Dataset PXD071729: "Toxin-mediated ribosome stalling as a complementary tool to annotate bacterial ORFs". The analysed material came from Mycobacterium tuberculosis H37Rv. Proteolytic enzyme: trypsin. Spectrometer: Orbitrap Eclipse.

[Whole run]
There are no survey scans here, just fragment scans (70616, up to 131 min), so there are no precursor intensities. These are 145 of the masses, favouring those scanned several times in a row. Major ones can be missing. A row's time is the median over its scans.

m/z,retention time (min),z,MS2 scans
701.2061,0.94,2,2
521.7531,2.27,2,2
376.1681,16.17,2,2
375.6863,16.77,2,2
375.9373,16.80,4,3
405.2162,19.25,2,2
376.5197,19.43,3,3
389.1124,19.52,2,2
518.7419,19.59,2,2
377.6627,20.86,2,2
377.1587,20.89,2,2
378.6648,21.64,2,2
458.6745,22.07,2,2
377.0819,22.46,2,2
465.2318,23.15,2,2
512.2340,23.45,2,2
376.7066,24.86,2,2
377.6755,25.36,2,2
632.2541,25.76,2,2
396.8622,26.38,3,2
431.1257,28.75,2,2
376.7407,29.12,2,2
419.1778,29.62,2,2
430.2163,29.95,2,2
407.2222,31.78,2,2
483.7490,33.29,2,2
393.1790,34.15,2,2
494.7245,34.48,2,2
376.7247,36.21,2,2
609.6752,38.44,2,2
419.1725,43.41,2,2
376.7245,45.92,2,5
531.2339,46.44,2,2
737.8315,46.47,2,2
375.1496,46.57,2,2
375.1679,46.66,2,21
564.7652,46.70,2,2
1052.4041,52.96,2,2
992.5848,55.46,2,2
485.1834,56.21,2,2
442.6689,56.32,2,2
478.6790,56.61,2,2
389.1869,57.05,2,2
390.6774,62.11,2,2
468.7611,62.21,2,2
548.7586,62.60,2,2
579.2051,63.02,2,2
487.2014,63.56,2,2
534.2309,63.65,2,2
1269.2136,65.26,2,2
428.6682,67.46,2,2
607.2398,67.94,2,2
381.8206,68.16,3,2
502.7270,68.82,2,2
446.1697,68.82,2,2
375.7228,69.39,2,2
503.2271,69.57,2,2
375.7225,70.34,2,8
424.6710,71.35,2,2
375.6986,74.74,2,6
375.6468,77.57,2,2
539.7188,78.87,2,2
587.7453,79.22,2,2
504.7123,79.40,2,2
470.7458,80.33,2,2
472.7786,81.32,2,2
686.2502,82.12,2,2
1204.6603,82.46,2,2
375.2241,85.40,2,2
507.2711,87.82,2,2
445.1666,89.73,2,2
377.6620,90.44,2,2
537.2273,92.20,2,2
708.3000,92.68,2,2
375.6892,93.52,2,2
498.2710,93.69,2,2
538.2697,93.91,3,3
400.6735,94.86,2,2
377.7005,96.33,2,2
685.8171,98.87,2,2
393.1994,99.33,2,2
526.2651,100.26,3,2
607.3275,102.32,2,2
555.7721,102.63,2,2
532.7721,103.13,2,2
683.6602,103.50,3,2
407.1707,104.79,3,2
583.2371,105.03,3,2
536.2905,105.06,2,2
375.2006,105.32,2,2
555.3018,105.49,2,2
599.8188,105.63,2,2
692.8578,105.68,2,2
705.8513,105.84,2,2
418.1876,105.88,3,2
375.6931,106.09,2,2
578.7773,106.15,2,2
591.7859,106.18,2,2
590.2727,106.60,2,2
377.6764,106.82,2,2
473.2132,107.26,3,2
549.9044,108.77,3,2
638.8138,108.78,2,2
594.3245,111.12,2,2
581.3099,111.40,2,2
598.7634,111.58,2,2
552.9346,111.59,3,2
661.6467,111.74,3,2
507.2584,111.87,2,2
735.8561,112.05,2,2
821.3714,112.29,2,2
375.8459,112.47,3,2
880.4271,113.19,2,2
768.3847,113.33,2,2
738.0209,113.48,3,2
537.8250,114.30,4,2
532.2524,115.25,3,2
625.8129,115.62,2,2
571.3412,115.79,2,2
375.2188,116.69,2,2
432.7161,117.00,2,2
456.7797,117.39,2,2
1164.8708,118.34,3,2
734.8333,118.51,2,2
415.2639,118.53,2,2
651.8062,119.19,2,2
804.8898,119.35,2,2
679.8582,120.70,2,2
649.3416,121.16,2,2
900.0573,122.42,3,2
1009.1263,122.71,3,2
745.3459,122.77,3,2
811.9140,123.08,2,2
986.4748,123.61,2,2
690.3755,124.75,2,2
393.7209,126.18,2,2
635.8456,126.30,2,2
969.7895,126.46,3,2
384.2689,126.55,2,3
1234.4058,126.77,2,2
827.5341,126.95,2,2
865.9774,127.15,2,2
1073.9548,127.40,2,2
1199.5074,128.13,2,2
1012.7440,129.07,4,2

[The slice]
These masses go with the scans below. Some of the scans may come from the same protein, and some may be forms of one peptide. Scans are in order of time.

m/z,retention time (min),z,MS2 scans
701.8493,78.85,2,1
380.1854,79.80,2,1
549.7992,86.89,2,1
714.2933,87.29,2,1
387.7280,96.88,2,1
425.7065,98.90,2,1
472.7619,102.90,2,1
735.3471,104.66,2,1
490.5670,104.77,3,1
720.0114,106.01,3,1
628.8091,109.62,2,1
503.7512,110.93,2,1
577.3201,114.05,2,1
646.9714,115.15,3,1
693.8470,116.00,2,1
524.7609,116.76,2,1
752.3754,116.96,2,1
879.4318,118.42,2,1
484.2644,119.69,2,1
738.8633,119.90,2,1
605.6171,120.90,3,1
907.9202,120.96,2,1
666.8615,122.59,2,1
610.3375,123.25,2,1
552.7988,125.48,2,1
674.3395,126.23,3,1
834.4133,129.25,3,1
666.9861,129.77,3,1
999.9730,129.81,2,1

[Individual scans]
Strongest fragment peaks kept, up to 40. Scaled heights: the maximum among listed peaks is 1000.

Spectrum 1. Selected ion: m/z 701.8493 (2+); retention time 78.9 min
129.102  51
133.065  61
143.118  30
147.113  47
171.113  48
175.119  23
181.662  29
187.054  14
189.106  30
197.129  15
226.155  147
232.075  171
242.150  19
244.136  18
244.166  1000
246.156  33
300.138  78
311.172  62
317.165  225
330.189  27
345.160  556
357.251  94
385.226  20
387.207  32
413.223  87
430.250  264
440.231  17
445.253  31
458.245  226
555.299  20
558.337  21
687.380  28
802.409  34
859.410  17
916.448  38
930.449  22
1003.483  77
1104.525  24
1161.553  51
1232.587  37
Top hit: VAAGTSNDEIQAAR - probable, 90%
Source protein: Acetolactate synthase large subunit IlvB1 (ilvB1, P9WG41)
Fragment annotation: [(143.118, "a2"), (171.113, "b2"), (175.119, "y1"), (242.150, "b3"), (246.156, "y2"), (445.253, "y4"), (558.337, "y5"), (687.380, "y6"), (802.409, "y7"), (916.448, "y8"), (1003.483, "y9"), (1104.525, "y10"), (1161.553, "y11"), (1232.587, "y12")]

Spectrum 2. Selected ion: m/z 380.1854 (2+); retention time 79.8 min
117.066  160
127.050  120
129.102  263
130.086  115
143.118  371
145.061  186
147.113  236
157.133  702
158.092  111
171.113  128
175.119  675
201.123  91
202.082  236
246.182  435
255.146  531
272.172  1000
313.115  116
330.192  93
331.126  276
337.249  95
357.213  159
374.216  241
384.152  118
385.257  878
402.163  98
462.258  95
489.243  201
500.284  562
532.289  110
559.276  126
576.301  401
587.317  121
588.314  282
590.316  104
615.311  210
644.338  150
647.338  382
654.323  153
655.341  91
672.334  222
Top hit: SGDDIPR - confident, 99%
Source protein: Acetolactate synthase large subunit IlvB1 (ilvB1, P9WG41)
Fragment annotation: [(117.066, "a2"), (127.050, "b2-H2O"), (145.061, "b2"), (158.092, "y1-NH3"), (175.119, "y1"), (255.146, "y2-NH3"), (272.172, "y2"), (385.257, "y3"), (500.284, "y4"), (615.311, "y5"), (654.323, "y6-H2O"), (672.334, "y6")]

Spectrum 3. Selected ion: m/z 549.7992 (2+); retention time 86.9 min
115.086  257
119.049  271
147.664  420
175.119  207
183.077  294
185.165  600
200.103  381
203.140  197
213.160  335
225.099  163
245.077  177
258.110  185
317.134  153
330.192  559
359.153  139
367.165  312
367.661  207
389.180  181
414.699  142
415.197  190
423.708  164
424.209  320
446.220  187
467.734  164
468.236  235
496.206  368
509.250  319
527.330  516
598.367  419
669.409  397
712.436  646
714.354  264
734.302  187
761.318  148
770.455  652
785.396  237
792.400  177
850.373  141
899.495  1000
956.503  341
Top hit: AQETAAPIAAR - confident, 99%
Source protein: Uncharacterized protein Rv0525 (Rv0525, O06391) (or a close relative)
Fragment annotation: [(175.119, "y1"), (183.077, "b2-NH3"), (200.103, "b2"), (527.330, "y5"), (598.367, "y6"), (669.409, "y7"), (770.455, "y8"), (899.495, "y9")]

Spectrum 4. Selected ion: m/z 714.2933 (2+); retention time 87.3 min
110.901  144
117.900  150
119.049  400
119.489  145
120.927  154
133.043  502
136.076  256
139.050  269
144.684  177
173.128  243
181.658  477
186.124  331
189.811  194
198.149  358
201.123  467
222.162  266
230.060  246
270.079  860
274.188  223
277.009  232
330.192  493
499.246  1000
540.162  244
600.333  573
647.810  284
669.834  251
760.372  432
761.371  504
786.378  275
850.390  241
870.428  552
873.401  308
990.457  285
Top hit: no peptide assigned

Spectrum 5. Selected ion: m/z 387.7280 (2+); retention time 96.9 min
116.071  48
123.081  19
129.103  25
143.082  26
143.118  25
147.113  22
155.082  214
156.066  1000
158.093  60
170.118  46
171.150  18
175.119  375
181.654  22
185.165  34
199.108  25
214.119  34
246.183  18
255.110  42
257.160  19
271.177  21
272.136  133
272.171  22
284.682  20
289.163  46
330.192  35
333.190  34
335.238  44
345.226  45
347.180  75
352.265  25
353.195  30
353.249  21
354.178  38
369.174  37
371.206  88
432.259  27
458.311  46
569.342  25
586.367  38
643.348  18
Top hit: STQIAVR - probable, 85%
Source protein: Antitoxin MazE3 (mazE3, O53451)
Fragment annotation: [(158.093, "y1-NH3"), (175.119, "y1"), (257.160, "y2-NH3"), (345.226, "y3"), (458.311, "y4"), (569.342, "y5-NH3"), (586.367, "y5")]

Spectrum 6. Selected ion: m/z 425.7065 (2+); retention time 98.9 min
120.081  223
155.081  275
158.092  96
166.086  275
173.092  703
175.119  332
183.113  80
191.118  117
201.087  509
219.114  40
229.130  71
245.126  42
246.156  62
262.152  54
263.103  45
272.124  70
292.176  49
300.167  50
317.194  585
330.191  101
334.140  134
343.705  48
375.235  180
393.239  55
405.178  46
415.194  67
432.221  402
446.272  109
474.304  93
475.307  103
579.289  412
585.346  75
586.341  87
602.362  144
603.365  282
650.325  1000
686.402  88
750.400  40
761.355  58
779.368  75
Top hit: AEAFDAAR - confident, 99%
Source protein: Molybdopterin synthase catalytic subunit 1 (moaE1, P9WJR3)
Fragment annotation: [(120.081, "immonium F"), (158.092, "y1-NH3"), (173.092, "a2"), (175.119, "y1"), (191.118, "internal AF-CO"), (201.087, "b2"), (219.114, "internal AF"), (229.130, "y2-NH3"), (246.156, "y2"), (263.103, "internal FD"), (272.124, "b3"), (300.167, "y3-NH3"), (317.194, "y3"), (334.140, "internal AFD"), (405.178, "internal AFDA"), (415.194, "y4-NH3"), (432.221, "y4"), (579.289, "y5"), (650.325, "y6"), (761.355, "y7-H2O"), (779.368, "y7")]

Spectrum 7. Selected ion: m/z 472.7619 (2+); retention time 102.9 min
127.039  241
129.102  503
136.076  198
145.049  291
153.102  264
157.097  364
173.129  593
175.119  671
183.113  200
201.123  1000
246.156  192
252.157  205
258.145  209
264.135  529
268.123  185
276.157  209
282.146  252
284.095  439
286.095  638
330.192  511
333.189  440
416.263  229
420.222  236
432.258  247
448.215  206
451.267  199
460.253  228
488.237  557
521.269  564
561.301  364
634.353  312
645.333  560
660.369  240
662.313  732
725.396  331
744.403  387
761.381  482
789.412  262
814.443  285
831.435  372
Top hit: LSVNDAVAR - confident, 99%
Source protein: HTH-type transcriptional repressor Rv3405c (Rv3405c, P9WMC3)
Fragment annotation: [(173.129, "a2"), (175.119, "y1"), (183.113, "b2-H2O"), (201.123, "b2"), (246.156, "y2"), (416.263, "y4"), (645.333, "y6"), (744.403, "y7"), (831.435, "y8")]
Probably co-isolated: GVEVIDTGR (2+), giving b2 157.097, y3 333.189, y4 448.215, y5 561.301, y6 660.369, y7 789.412

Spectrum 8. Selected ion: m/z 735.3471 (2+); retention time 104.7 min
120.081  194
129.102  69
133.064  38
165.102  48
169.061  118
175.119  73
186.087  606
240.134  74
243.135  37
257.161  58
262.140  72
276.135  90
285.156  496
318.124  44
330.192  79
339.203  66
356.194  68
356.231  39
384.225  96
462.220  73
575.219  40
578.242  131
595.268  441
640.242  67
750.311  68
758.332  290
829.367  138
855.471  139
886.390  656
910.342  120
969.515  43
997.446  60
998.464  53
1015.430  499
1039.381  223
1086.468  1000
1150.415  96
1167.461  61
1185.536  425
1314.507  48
Top hit: ANVVAEGAYPYC[+57.0215]R - confident, 99%
Source protein: Molybdopterin synthase catalytic subunit 1 (moaE1, P9WJR3)
Fragment annotation: [(169.061, "b2-NH3"), (175.119, "y1"), (186.087, "b2"), (257.161, "a3"), (285.156, "b3"), (318.124, "y2-NH3"), (356.231, "a4"), (384.225, "b4"), (578.242, "y4-NH3"), (595.268, "y4"), (758.332, "y5"), (829.367, "y6"), (886.390, "y7"), (1015.430, "y8"), (1086.468, "y9"), (1185.536, "y10")]

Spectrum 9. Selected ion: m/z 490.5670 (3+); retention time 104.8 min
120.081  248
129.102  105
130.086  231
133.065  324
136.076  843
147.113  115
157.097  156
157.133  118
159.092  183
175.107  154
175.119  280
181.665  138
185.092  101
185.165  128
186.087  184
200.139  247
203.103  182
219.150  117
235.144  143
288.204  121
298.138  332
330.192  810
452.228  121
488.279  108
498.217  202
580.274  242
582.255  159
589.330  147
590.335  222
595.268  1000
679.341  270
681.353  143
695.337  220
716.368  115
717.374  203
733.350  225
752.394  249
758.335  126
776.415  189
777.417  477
The same neutral mass as scan 8, at another charge and at about the same time. Shared peaks include scan 8's b2, y1, y4 and y5.
Top hit: ANVVAEGAYPYC[+57.0215]R - probable, 90%
Source protein: Molybdopterin synthase catalytic subunit 1 (moaE1, P9WJR3)
Fragment annotation: [(136.076, "immonium Y"), (175.119, "y1"), (186.087, "b2"), (298.138, "y4++"), (498.217, "y3"), (595.268, "y4"), (695.337, "b8-NH3"), (758.335, "y5")]

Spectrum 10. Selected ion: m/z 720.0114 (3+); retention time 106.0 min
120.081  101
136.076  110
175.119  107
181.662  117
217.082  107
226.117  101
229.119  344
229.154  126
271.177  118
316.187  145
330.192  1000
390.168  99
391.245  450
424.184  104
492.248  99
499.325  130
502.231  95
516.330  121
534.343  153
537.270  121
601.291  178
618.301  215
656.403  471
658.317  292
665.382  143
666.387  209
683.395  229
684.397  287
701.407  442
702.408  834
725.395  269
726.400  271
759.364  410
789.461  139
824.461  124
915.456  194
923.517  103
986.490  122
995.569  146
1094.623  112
Top hit: IDEVSGEAELEAGVTGPEAER - probable, 90%
Source protein: PUTATIVE FLAVOPROTEIN (ERS007679_00937, A0A655HV25)
Fragment annotation: [(175.119, "y1"), (229.119, "b2"), (658.317, "y6"), (759.364, "y7"), (915.456, "y9"), (986.490, "y10")]

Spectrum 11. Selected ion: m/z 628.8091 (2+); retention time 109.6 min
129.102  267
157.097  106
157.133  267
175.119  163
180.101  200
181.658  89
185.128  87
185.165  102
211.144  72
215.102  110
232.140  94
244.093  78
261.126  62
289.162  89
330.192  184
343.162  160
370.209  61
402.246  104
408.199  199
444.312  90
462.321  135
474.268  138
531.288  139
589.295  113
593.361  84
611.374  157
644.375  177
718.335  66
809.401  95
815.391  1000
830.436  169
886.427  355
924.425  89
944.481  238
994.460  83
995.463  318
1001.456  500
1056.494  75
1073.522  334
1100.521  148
Top hit: GVVDAPEDALDR - confident, 99%
Source protein: DNA polymerase III subunit gamma/tau (dnaX, P9WNT9)
Fragment annotation: [(129.102, "a2"), (157.097, "b2"), (175.119, "y1"), (215.102, "internal VD"), (408.199, "y7++"), (474.268, "y4"), (589.295, "y5"), (718.335, "y6"), (815.391, "y7"), (886.427, "y8"), (1001.456, "y9"), (1100.521, "y10")]
Probably co-isolated: AIENGEIEIGGR (2+), giving b2 185.128, y2 232.140, y3 289.162, y4 402.246, y5 531.288, y6 644.375, y8 830.436, y9 944.481, y10 1073.522

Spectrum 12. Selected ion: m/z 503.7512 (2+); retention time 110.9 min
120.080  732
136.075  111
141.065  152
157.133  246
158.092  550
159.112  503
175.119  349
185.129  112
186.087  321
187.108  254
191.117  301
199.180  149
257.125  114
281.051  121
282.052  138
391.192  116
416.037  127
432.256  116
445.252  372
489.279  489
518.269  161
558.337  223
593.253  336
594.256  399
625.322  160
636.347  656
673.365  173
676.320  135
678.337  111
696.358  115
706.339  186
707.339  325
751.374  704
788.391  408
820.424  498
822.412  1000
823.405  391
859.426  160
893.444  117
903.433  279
Top hit: FADDLGAAAR - confident, 99%
Source protein: Conserved protein (Rv1977, O53978)
Fragment annotation: [(120.080, "immonium F"), (158.092, "y1-NH3"), (175.119, "y1"), (191.117, "a2"), (445.252, "y5"), (558.337, "y6"), (673.365, "y7"), (788.391, "y8"), (859.426, "y9")]
Probably co-isolated: NAADFGGSLR (2+), giving b2 186.087, b3 257.125, y4 432.256, y5 489.279, y6 636.347, y7 751.374, y8 822.412, y9 893.444

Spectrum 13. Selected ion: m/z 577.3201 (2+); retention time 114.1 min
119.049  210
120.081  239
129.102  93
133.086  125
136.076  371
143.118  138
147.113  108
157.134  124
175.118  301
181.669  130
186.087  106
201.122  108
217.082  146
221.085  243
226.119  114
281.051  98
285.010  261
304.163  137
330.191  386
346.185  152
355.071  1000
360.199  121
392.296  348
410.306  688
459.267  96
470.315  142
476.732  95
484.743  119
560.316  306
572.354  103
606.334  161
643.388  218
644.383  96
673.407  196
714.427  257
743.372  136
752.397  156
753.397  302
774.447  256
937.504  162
Top hit: [-17.0265]-QAGSLAALIGNR - probable, 90%
Source protein: Uncharacterized protein Rv0940c (Rv0940c, P9WKP1)
Fragment annotation: [(175.118, "y1"), (346.185, "y3"), (459.267, "y4"), (572.354, "y5"), (643.388, "y6"), (714.427, "y7")]

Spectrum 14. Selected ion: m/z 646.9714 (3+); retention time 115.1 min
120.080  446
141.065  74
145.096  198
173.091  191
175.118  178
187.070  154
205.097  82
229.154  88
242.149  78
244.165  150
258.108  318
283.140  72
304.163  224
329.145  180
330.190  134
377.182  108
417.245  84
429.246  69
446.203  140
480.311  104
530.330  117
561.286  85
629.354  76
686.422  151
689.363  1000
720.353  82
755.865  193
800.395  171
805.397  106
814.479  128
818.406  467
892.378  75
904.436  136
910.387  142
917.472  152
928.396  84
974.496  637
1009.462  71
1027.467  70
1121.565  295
Top hit: ADAAVAAGADVVGSDDLIER + an aluminium ion in place of three protons (+23.958 Da) (site open) - possible, 40%
Source protein: Large ribosomal subunit protein uL1 (rplA, P9WHC7), if the peptide is right
Fragment annotation: [(175.118, "y1"), (187.070, "b2"), (258.108, "b3"), (304.163, "y2"), (329.145, "b4"), (417.245, "y3"), (530.330, "y4"), (904.436, "y8")]

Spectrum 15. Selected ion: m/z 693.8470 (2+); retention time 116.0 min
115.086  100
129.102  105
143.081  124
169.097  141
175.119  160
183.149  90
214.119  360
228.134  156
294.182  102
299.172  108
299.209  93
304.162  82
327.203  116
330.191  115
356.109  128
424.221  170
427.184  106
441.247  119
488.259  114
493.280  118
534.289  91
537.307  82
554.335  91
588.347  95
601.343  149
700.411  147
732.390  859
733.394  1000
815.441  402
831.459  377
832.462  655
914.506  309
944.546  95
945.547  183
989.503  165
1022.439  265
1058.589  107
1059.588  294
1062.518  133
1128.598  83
Top hit: EEDVVDVINQAR - confident, 99%
Source protein: Acetolactate synthase large subunit IlvB1 (ilvB1, P9WG41)
Fragment annotation: [(175.119, "y1"), (356.109, "b3-H2O"), (488.259, "y4"), (601.343, "y5"), (700.411, "y6"), (815.441, "y7"), (914.506, "y8"), (1128.598, "y10")]
Probably co-isolated: AAALNIVPTSTGAAK (2+), giving b2 143.081, b3 214.119, b4 327.203, b5 441.247, y6 534.289, b6 554.335, y8 732.390, y9 831.459, y10 944.546, y11 1058.589

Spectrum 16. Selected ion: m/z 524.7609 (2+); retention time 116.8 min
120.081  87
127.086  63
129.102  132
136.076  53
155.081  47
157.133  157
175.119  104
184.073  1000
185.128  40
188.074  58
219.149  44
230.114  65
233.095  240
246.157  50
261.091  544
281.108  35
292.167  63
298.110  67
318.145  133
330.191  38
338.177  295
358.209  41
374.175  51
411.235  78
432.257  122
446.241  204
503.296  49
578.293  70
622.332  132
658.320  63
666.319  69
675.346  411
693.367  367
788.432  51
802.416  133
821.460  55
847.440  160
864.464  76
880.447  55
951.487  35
Top hit: MELPGYKPN - confident, 99%
Source protein: Acetolactate synthase large subunit IlvB1 (ilvB1, P9WG41)
Fragment annotation: [(136.076, "immonium Y"), (230.114, "y2"), (233.095, "a2"), (261.091, "b2"), (318.145, "internal PGY"), (338.177, "y6++"), (358.209, "y3"), (374.175, "b3"), (446.241, "internal PGYK"), (578.293, "y5"), (658.320, "y6-NH3"), (675.346, "y6"), (788.432, "y7")]

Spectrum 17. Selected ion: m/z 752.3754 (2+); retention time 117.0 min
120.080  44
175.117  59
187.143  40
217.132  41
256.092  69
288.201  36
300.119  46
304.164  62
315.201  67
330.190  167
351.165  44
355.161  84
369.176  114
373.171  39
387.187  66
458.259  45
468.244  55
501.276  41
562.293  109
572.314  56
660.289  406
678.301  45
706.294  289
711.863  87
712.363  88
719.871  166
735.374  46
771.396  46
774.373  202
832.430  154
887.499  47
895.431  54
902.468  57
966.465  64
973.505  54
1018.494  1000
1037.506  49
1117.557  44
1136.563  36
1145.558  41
Top hit: LDGTVPFPDSATGAR - probable, 90%
Source protein: Probable tRNA-dihydrouridine synthase (dus, P9WNS7)
Fragment annotation: [(120.080, "immonium F"), (175.117, "y1"), (369.176, "b4-H2O"), (373.171, "internal DGTV"), (387.187, "b4"), (468.244, "b5-H2O"), (562.293, "y6"), (660.289, "y7-NH3"), (712.363, "b7-H2O"), (774.373, "y8"), (1018.494, "y10"), (1117.557, "y11")]
Probably co-isolated: DPSVMNSFGSVSTNPYATGPAR (3+), giving b3 300.119, y5 501.276, y6 572.314, y7 735.374, y8 832.430

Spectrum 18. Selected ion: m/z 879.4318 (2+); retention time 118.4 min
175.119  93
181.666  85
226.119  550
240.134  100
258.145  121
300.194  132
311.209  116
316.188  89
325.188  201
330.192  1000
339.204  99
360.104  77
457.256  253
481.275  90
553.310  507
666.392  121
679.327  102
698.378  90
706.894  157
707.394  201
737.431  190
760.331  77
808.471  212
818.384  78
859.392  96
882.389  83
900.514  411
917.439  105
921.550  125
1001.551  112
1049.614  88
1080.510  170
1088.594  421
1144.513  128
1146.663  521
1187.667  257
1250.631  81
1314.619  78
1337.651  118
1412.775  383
Top hit: VGTVSGLYVC[+57.0215]EM[+15.9949]VTAR - probable, 90%
Source protein: Probable tRNA-dihydrouridine synthase (dus, P9WNS7)
Fragment annotation: [(175.119, "y1"), (240.134, "b3-H2O"), (258.145, "b3"), (339.204, "b4-H2O"), (818.384, "y7-CH4SO"), (882.389, "y7"), (1080.510, "y9-CH4SO"), (1144.513, "y9"), (1314.619, "y11"), (1337.651, "y12-CH4SO")]

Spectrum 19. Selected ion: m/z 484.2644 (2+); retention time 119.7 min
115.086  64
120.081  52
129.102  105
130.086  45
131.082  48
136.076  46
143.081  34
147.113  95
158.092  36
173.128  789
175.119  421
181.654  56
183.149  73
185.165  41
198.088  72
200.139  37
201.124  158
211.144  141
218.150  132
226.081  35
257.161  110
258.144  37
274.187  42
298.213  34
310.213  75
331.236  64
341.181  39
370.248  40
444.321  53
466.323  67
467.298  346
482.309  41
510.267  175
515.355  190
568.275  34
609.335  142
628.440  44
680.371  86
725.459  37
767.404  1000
Top hit: TVSAVFTSR - confident, 99%
Source protein: Putative cytochrome P450 140 (cyp140, P9WPL9)
Fragment annotation: [(120.081, "immonium F"), (158.092, "y1-NH3"), (173.128, "a2"), (175.119, "y1"), (201.124, "b2"), (258.144, "internal VSA"), (341.181, "b4-H2O"), (510.267, "y4"), (609.335, "y5"), (680.371, "y6"), (767.404, "y7")]

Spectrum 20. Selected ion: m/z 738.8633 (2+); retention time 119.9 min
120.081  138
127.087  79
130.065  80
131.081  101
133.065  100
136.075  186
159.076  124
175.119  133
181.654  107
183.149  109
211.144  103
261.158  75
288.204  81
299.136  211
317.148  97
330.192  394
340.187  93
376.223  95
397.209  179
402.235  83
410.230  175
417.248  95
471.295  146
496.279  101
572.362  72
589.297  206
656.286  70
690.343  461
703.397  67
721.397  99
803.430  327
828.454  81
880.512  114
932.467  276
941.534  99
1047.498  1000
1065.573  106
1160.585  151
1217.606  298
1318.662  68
Top hit: SATGIDELTGDELR - confident, 99%
Source protein: HTH-type transcriptional repressor Rv3405c (Rv3405c, P9WMC3)
Fragment annotation: [(131.081, "a2"), (159.076, "b2"), (175.119, "y1"), (288.204, "y2"), (299.136, "b4-H2O"), (317.148, "b4"), (417.248, "y3"), (589.297, "y5"), (656.286, "b7-H2O"), (690.343, "y6"), (803.430, "y7"), (932.467, "y8"), (1047.498, "y9"), (1160.585, "y10"), (1217.606, "y11"), (1318.662, "y12")]

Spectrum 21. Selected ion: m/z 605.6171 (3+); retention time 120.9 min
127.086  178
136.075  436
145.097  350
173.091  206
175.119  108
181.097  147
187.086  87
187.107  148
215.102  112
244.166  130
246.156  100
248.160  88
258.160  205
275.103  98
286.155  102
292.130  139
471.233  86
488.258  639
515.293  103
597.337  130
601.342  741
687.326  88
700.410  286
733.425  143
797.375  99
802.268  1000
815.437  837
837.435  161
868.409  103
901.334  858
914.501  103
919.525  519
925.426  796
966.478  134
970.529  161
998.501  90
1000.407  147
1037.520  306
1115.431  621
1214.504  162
Against scan 15, this peptide measures about 428.15 Da heavier. The peaks in common include that scan's y1, y4, y5, y6, y7 and y8.
Top hit: C[+39.9949]EREEDVVDVINQAR - likely, 70%
Source protein: Acetolactate synthase large subunit IlvB1 (ilvB1, P9WG41), if the peptide is right
Fragment annotation: [(175.119, "y1"), (187.107, "internal DV-CO"), (215.102, "internal DV"), (246.156, "y2"), (471.233, "y4-NH3"), (488.258, "y4"), (601.342, "y5"), (700.410, "y6"), (802.268, "b6"), (815.437, "y7"), (901.334, "b7"), (914.501, "y8"), (1000.407, "b8"), (1115.431, "b9"), (1214.504, "b10")]

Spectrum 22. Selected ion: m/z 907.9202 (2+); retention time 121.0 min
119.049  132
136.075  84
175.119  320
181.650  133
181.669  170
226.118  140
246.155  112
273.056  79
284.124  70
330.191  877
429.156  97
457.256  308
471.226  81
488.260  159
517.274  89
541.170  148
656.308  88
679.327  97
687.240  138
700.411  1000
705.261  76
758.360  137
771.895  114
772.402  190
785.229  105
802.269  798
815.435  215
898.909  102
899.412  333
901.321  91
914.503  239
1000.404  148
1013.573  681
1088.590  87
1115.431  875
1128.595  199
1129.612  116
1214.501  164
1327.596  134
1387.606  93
Compared with scan 15, this peptide measures about 428.15 Da heavier. The peaks in common include that scan's y1, y4, y6, y7, y8 and y10.
Top hit: C[+39.9949]EREEDVVDVINQAR - likely, 75%
Source protein: Acetolactate synthase large subunit IlvB1 (ilvB1, P9WG41), if the peptide is right
Fragment annotation: [(175.119, "y1"), (246.155, "y2"), (273.056, "b2"), (429.156, "b3"), (471.226, "y4-NH3"), (488.260, "y4"), (541.170, "b4-NH3"), (687.240, "b5"), (700.411, "y6"), (771.895, "y13++"), (772.402, "y13++ isotope"), (785.229, "b6-NH3"), (802.269, "b6"), (815.435, "y7"), (898.909, "parent-H2O++"), (899.412, "parent-NH3++"), (901.321, "b7"), (914.503, "y8"), (1000.404, "b8"), (1013.573, "y9"), (1115.431, "b9"), (1128.595, "y10"), (1214.501, "b10"), (1327.596, "b11")]

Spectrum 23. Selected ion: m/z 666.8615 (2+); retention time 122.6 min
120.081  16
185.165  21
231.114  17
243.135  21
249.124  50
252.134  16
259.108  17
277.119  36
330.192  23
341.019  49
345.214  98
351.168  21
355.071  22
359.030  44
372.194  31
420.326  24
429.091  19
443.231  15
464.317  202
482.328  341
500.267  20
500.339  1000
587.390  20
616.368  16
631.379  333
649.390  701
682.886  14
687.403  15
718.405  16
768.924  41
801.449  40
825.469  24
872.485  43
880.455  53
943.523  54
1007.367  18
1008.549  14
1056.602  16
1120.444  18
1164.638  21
Top hit: EFLAANAASIPTK - probable, 90%
Source protein: Probable acyl-CoA dehydrogenase FadE31 (fadE31, I6YGH7)
Fragment annotation: [(120.081, "immonium F"), (249.124, "a2"), (259.108, "b2-H2O"), (277.119, "b2"), (345.214, "y3"), (372.194, "b3-H2O"), (443.231, "b4-H2O"), (616.368, "y6"), (687.403, "y7"), (801.449, "y8"), (872.485, "y9"), (943.523, "y10"), (1056.602, "y11")]

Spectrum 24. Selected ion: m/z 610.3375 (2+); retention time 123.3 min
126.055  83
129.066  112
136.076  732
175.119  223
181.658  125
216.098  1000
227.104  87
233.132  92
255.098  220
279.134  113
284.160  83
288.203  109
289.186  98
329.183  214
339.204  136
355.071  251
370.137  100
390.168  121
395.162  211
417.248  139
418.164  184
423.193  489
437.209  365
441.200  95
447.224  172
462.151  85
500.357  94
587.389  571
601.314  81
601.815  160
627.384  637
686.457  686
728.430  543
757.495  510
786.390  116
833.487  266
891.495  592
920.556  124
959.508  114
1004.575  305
Top hit: TNLYTPLQAAK - confident, 99%
Source protein: Large ribosomal subunit protein uL1 (rplA, P9WHC7)
Fragment annotation: [(136.076, "immonium Y"), (216.098, "b2"), (289.186, "y3"), (329.183, "b3"), (339.204, "internal PLQ"), (417.248, "y4"), (627.384, "y6"), (728.430, "y7"), (891.495, "y8"), (1004.575, "y9")]

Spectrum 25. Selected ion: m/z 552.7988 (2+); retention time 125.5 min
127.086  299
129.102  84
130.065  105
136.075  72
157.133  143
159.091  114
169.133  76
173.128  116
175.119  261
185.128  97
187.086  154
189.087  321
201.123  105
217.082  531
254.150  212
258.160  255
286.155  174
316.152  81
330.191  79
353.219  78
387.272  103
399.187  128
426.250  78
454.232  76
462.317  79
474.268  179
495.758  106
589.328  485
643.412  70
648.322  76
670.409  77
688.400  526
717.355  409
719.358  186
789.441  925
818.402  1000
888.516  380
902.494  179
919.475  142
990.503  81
Top hit: SEVTVSDVLR - confident, 99%
Source protein: Probable lipase LipD (lipD, P95290)
Fragment annotation: [(173.128, "internal VT-CO"), (175.119, "y1"), (189.087, "a2"), (201.123, "internal VT"), (217.082, "b2"), (316.152, "b3"), (387.272, "y3"), (399.187, "b4-H2O"), (589.328, "y5"), (688.400, "y6"), (789.441, "y7"), (888.516, "y8")]

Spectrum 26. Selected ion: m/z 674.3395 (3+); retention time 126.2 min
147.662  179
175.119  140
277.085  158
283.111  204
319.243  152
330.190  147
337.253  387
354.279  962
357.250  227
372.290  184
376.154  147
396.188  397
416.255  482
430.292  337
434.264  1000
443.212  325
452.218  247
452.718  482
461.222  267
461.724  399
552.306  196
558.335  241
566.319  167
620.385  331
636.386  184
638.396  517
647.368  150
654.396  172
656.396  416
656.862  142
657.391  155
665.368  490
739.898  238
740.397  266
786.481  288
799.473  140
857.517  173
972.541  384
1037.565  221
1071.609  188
Top hit: [-17.0265]-QNLGM[+15.9949]PGMHGTVAAVAALQR - likely, 80% / [-17.0265]-QNLGMPGM[+15.9949]HGTVAAVAALQR - unlikely, 10%
Source protein: Acetolactate synthase large subunit IlvB1 (ilvB1, P9WG41)
Fragment annotation under the best match: [(175.119, "y1"), (396.188, "b4"), (558.335, "y5"), (739.898, "y15++"), (740.397, "y15++ isotope"), (799.473, "y8")]

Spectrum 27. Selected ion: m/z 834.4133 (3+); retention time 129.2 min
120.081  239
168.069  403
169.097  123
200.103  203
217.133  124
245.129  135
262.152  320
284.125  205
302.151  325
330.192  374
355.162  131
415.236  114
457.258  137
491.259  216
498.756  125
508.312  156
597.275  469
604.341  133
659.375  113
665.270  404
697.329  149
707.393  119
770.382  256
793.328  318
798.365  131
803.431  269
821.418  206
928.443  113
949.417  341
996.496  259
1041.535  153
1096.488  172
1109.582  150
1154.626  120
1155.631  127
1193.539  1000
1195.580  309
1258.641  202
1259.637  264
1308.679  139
Top hit: AQPPSLLTTDNGLPFGVQGAC[+57.0215]DSR - probable, 90%
Source protein: Probable lipase LipD (lipD, P95290)
Fragment annotation: [(120.081, "immonium F"), (200.103, "b2"), (245.129, "y2-NH3"), (262.152, "y2"), (302.151, "internal PFG"), (415.236, "internal GLPF"), (508.312, "internal PPSLL"), (597.275, "y11++"), (665.270, "y6"), (793.328, "y7"), (949.417, "y9"), (1096.488, "y10"), (1193.539, "y11"), (1308.679, "b13")]

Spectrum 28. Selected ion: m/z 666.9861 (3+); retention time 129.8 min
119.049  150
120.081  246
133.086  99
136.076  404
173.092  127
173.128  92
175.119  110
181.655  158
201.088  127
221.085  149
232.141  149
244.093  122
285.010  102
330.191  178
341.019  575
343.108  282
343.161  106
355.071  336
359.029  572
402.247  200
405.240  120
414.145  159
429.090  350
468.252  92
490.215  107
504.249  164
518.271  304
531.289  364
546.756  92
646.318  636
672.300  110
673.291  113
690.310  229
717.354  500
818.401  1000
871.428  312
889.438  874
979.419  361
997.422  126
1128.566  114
Top hit: QDVAEFYGSIATADEAVGR - confident, 99%
Source protein: Probable sulfatase (atsG, Q6MX51)
Fragment annotation: [(120.081, "immonium F"), (136.076, "immonium Y"), (173.092, "internal AT"), (175.119, "y1"), (201.088, "internal AE"), (232.141, "y2"), (244.093, "b2"), (343.161, "b3"), (402.247, "y4"), (531.289, "y5"), (646.318, "y6"), (672.300, "b6-H2O"), (690.310, "b6"), (717.354, "y7"), (818.401, "y8"), (871.428, "y9-H2O"), (889.438, "y9"), (979.419, "b9-H2O"), (997.422, "b9"), (1128.566, "y12-H2O")]

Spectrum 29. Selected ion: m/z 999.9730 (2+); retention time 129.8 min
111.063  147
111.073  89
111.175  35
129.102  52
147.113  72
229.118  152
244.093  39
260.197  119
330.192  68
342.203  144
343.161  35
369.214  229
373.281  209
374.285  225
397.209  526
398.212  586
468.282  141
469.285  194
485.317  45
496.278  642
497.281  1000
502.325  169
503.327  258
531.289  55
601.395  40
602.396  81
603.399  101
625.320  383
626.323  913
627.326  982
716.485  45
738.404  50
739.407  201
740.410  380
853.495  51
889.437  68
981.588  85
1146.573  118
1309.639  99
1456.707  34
Same neutral mass as scan 28, in a different charge state and at about the same time. The peaks in common include that scan's b2, b3, y5 and y9.
Top hit: QDVAEFYGSIATADEAVGR - probable, 90%
Source protein: Probable sulfatase (atsG, Q6MX51)
Fragment annotation: [(244.093, "b2"), (343.161, "b3"), (531.289, "y5"), (889.437, "y9"), (1146.573, "y12"), (1309.639, "y13"), (1456.707, "y14")]

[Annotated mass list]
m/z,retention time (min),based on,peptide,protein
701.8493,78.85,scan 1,VAAGTSNDEIQAAR,ilvB1
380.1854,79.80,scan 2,SGDDIPR,ilvB1
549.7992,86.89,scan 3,AQETAAPIAAR,Rv0525 (or a close relative)
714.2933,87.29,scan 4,unlabelled,-
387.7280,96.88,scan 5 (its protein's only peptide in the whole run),STQIAVR,mazE3 (rests on one peptide)
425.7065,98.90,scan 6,AEAFDAAR,moaE1
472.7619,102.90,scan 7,LSVNDAVAR,Rv3405c
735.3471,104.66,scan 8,ANVVAEGAYPYC[+57.0215]R,moaE1
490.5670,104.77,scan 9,ANVVAEGAYPYC[+57.0215]R,moaE1
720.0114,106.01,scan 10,IDEVSGEAELEAGVTGPEAER,PUTATIVE FLAVOPROTEIN (A0A655HV25)
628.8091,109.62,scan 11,GVVDAPEDALDR,dnaX
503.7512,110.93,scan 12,FADDLGAAAR,Conserved protein (O53978)
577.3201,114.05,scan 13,[-17.0265]-QAGSLAALIGNR,Rv0940c
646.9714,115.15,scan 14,ADAAVAAGADVVGSDDLIER with an aluminium ion in place of three protons (+23.958 Da) (unlocalised) (only a guess),"rplA, if the peptide is right"
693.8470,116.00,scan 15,EEDVVDVINQAR,ilvB1
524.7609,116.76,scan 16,MELPGYKPN,ilvB1
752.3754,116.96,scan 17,LDGTVPFPDSATGAR,dus
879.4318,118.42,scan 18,VGTVSGLYVC[+57.0215]EM[+15.9949]VTAR,dus
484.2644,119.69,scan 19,TVSAVFTSR,cyp140
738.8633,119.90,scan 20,SATGIDELTGDELR,Rv3405c
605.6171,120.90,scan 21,C[+39.9949]EREEDVVDVINQAR (uncertain),"ilvB1, if the peptide is right"
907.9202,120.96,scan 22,C[+39.9949]EREEDVVDVINQAR (uncertain),"ilvB1, if the peptide is right"
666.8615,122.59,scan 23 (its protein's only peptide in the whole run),EFLAANAASIPTK,fadE31 (rests on one peptide)
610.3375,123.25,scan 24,TNLYTPLQAAK,rplA
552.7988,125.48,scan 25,SEVTVSDVLR,lipD
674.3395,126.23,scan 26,[-17.0265]-QNLGM[+15.9949]PGMHGTVAAVAALQR (site uncertain),ilvB1
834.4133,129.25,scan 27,AQPPSLLTTDNGLPFGVQGAC[+57.0215]DSR,lipD
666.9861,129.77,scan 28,QDVAEFYGSIATADEAVGR,atsG
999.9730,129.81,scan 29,QDVAEFYGSIATADEAVGR,atsG

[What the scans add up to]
- Scans 1, 2, 15, 16 and 26: 5 peptides of Acetolactate synthase large subunit IlvB1 (ilvB1, P9WG41). These scans cover residues 168-174, 212-220, 285-304, 557-568 and 591-604 of its 618 residues. Scans 21 and 22 may belong here too.
- Scans 6, 8 and 9: 2 peptides of Molybdopterin synthase catalytic subunit 1 (moaE1, P9WJR3). These scans cover residues 2-14 and 111-118 of its 147 residues.
- Scans 7 and 20: 2 peptides of HTH-type transcriptional repressor Rv3405c (Rv3405c, P9WMC3). These scans cover residues 161-183 of its 188 residues.
- Scans 17 and 18: 2 peptides of Probable tRNA-dihydrouridine synthase (dus, P9WNS7). These scans cover residues 49-64 and 340-354 of its 389 residues.
- Scans 25 and 27: 2 peptides of Probable lipase LipD (lipD, P95290). These scans cover residues 22-45 and 140-149 of its 446 residues.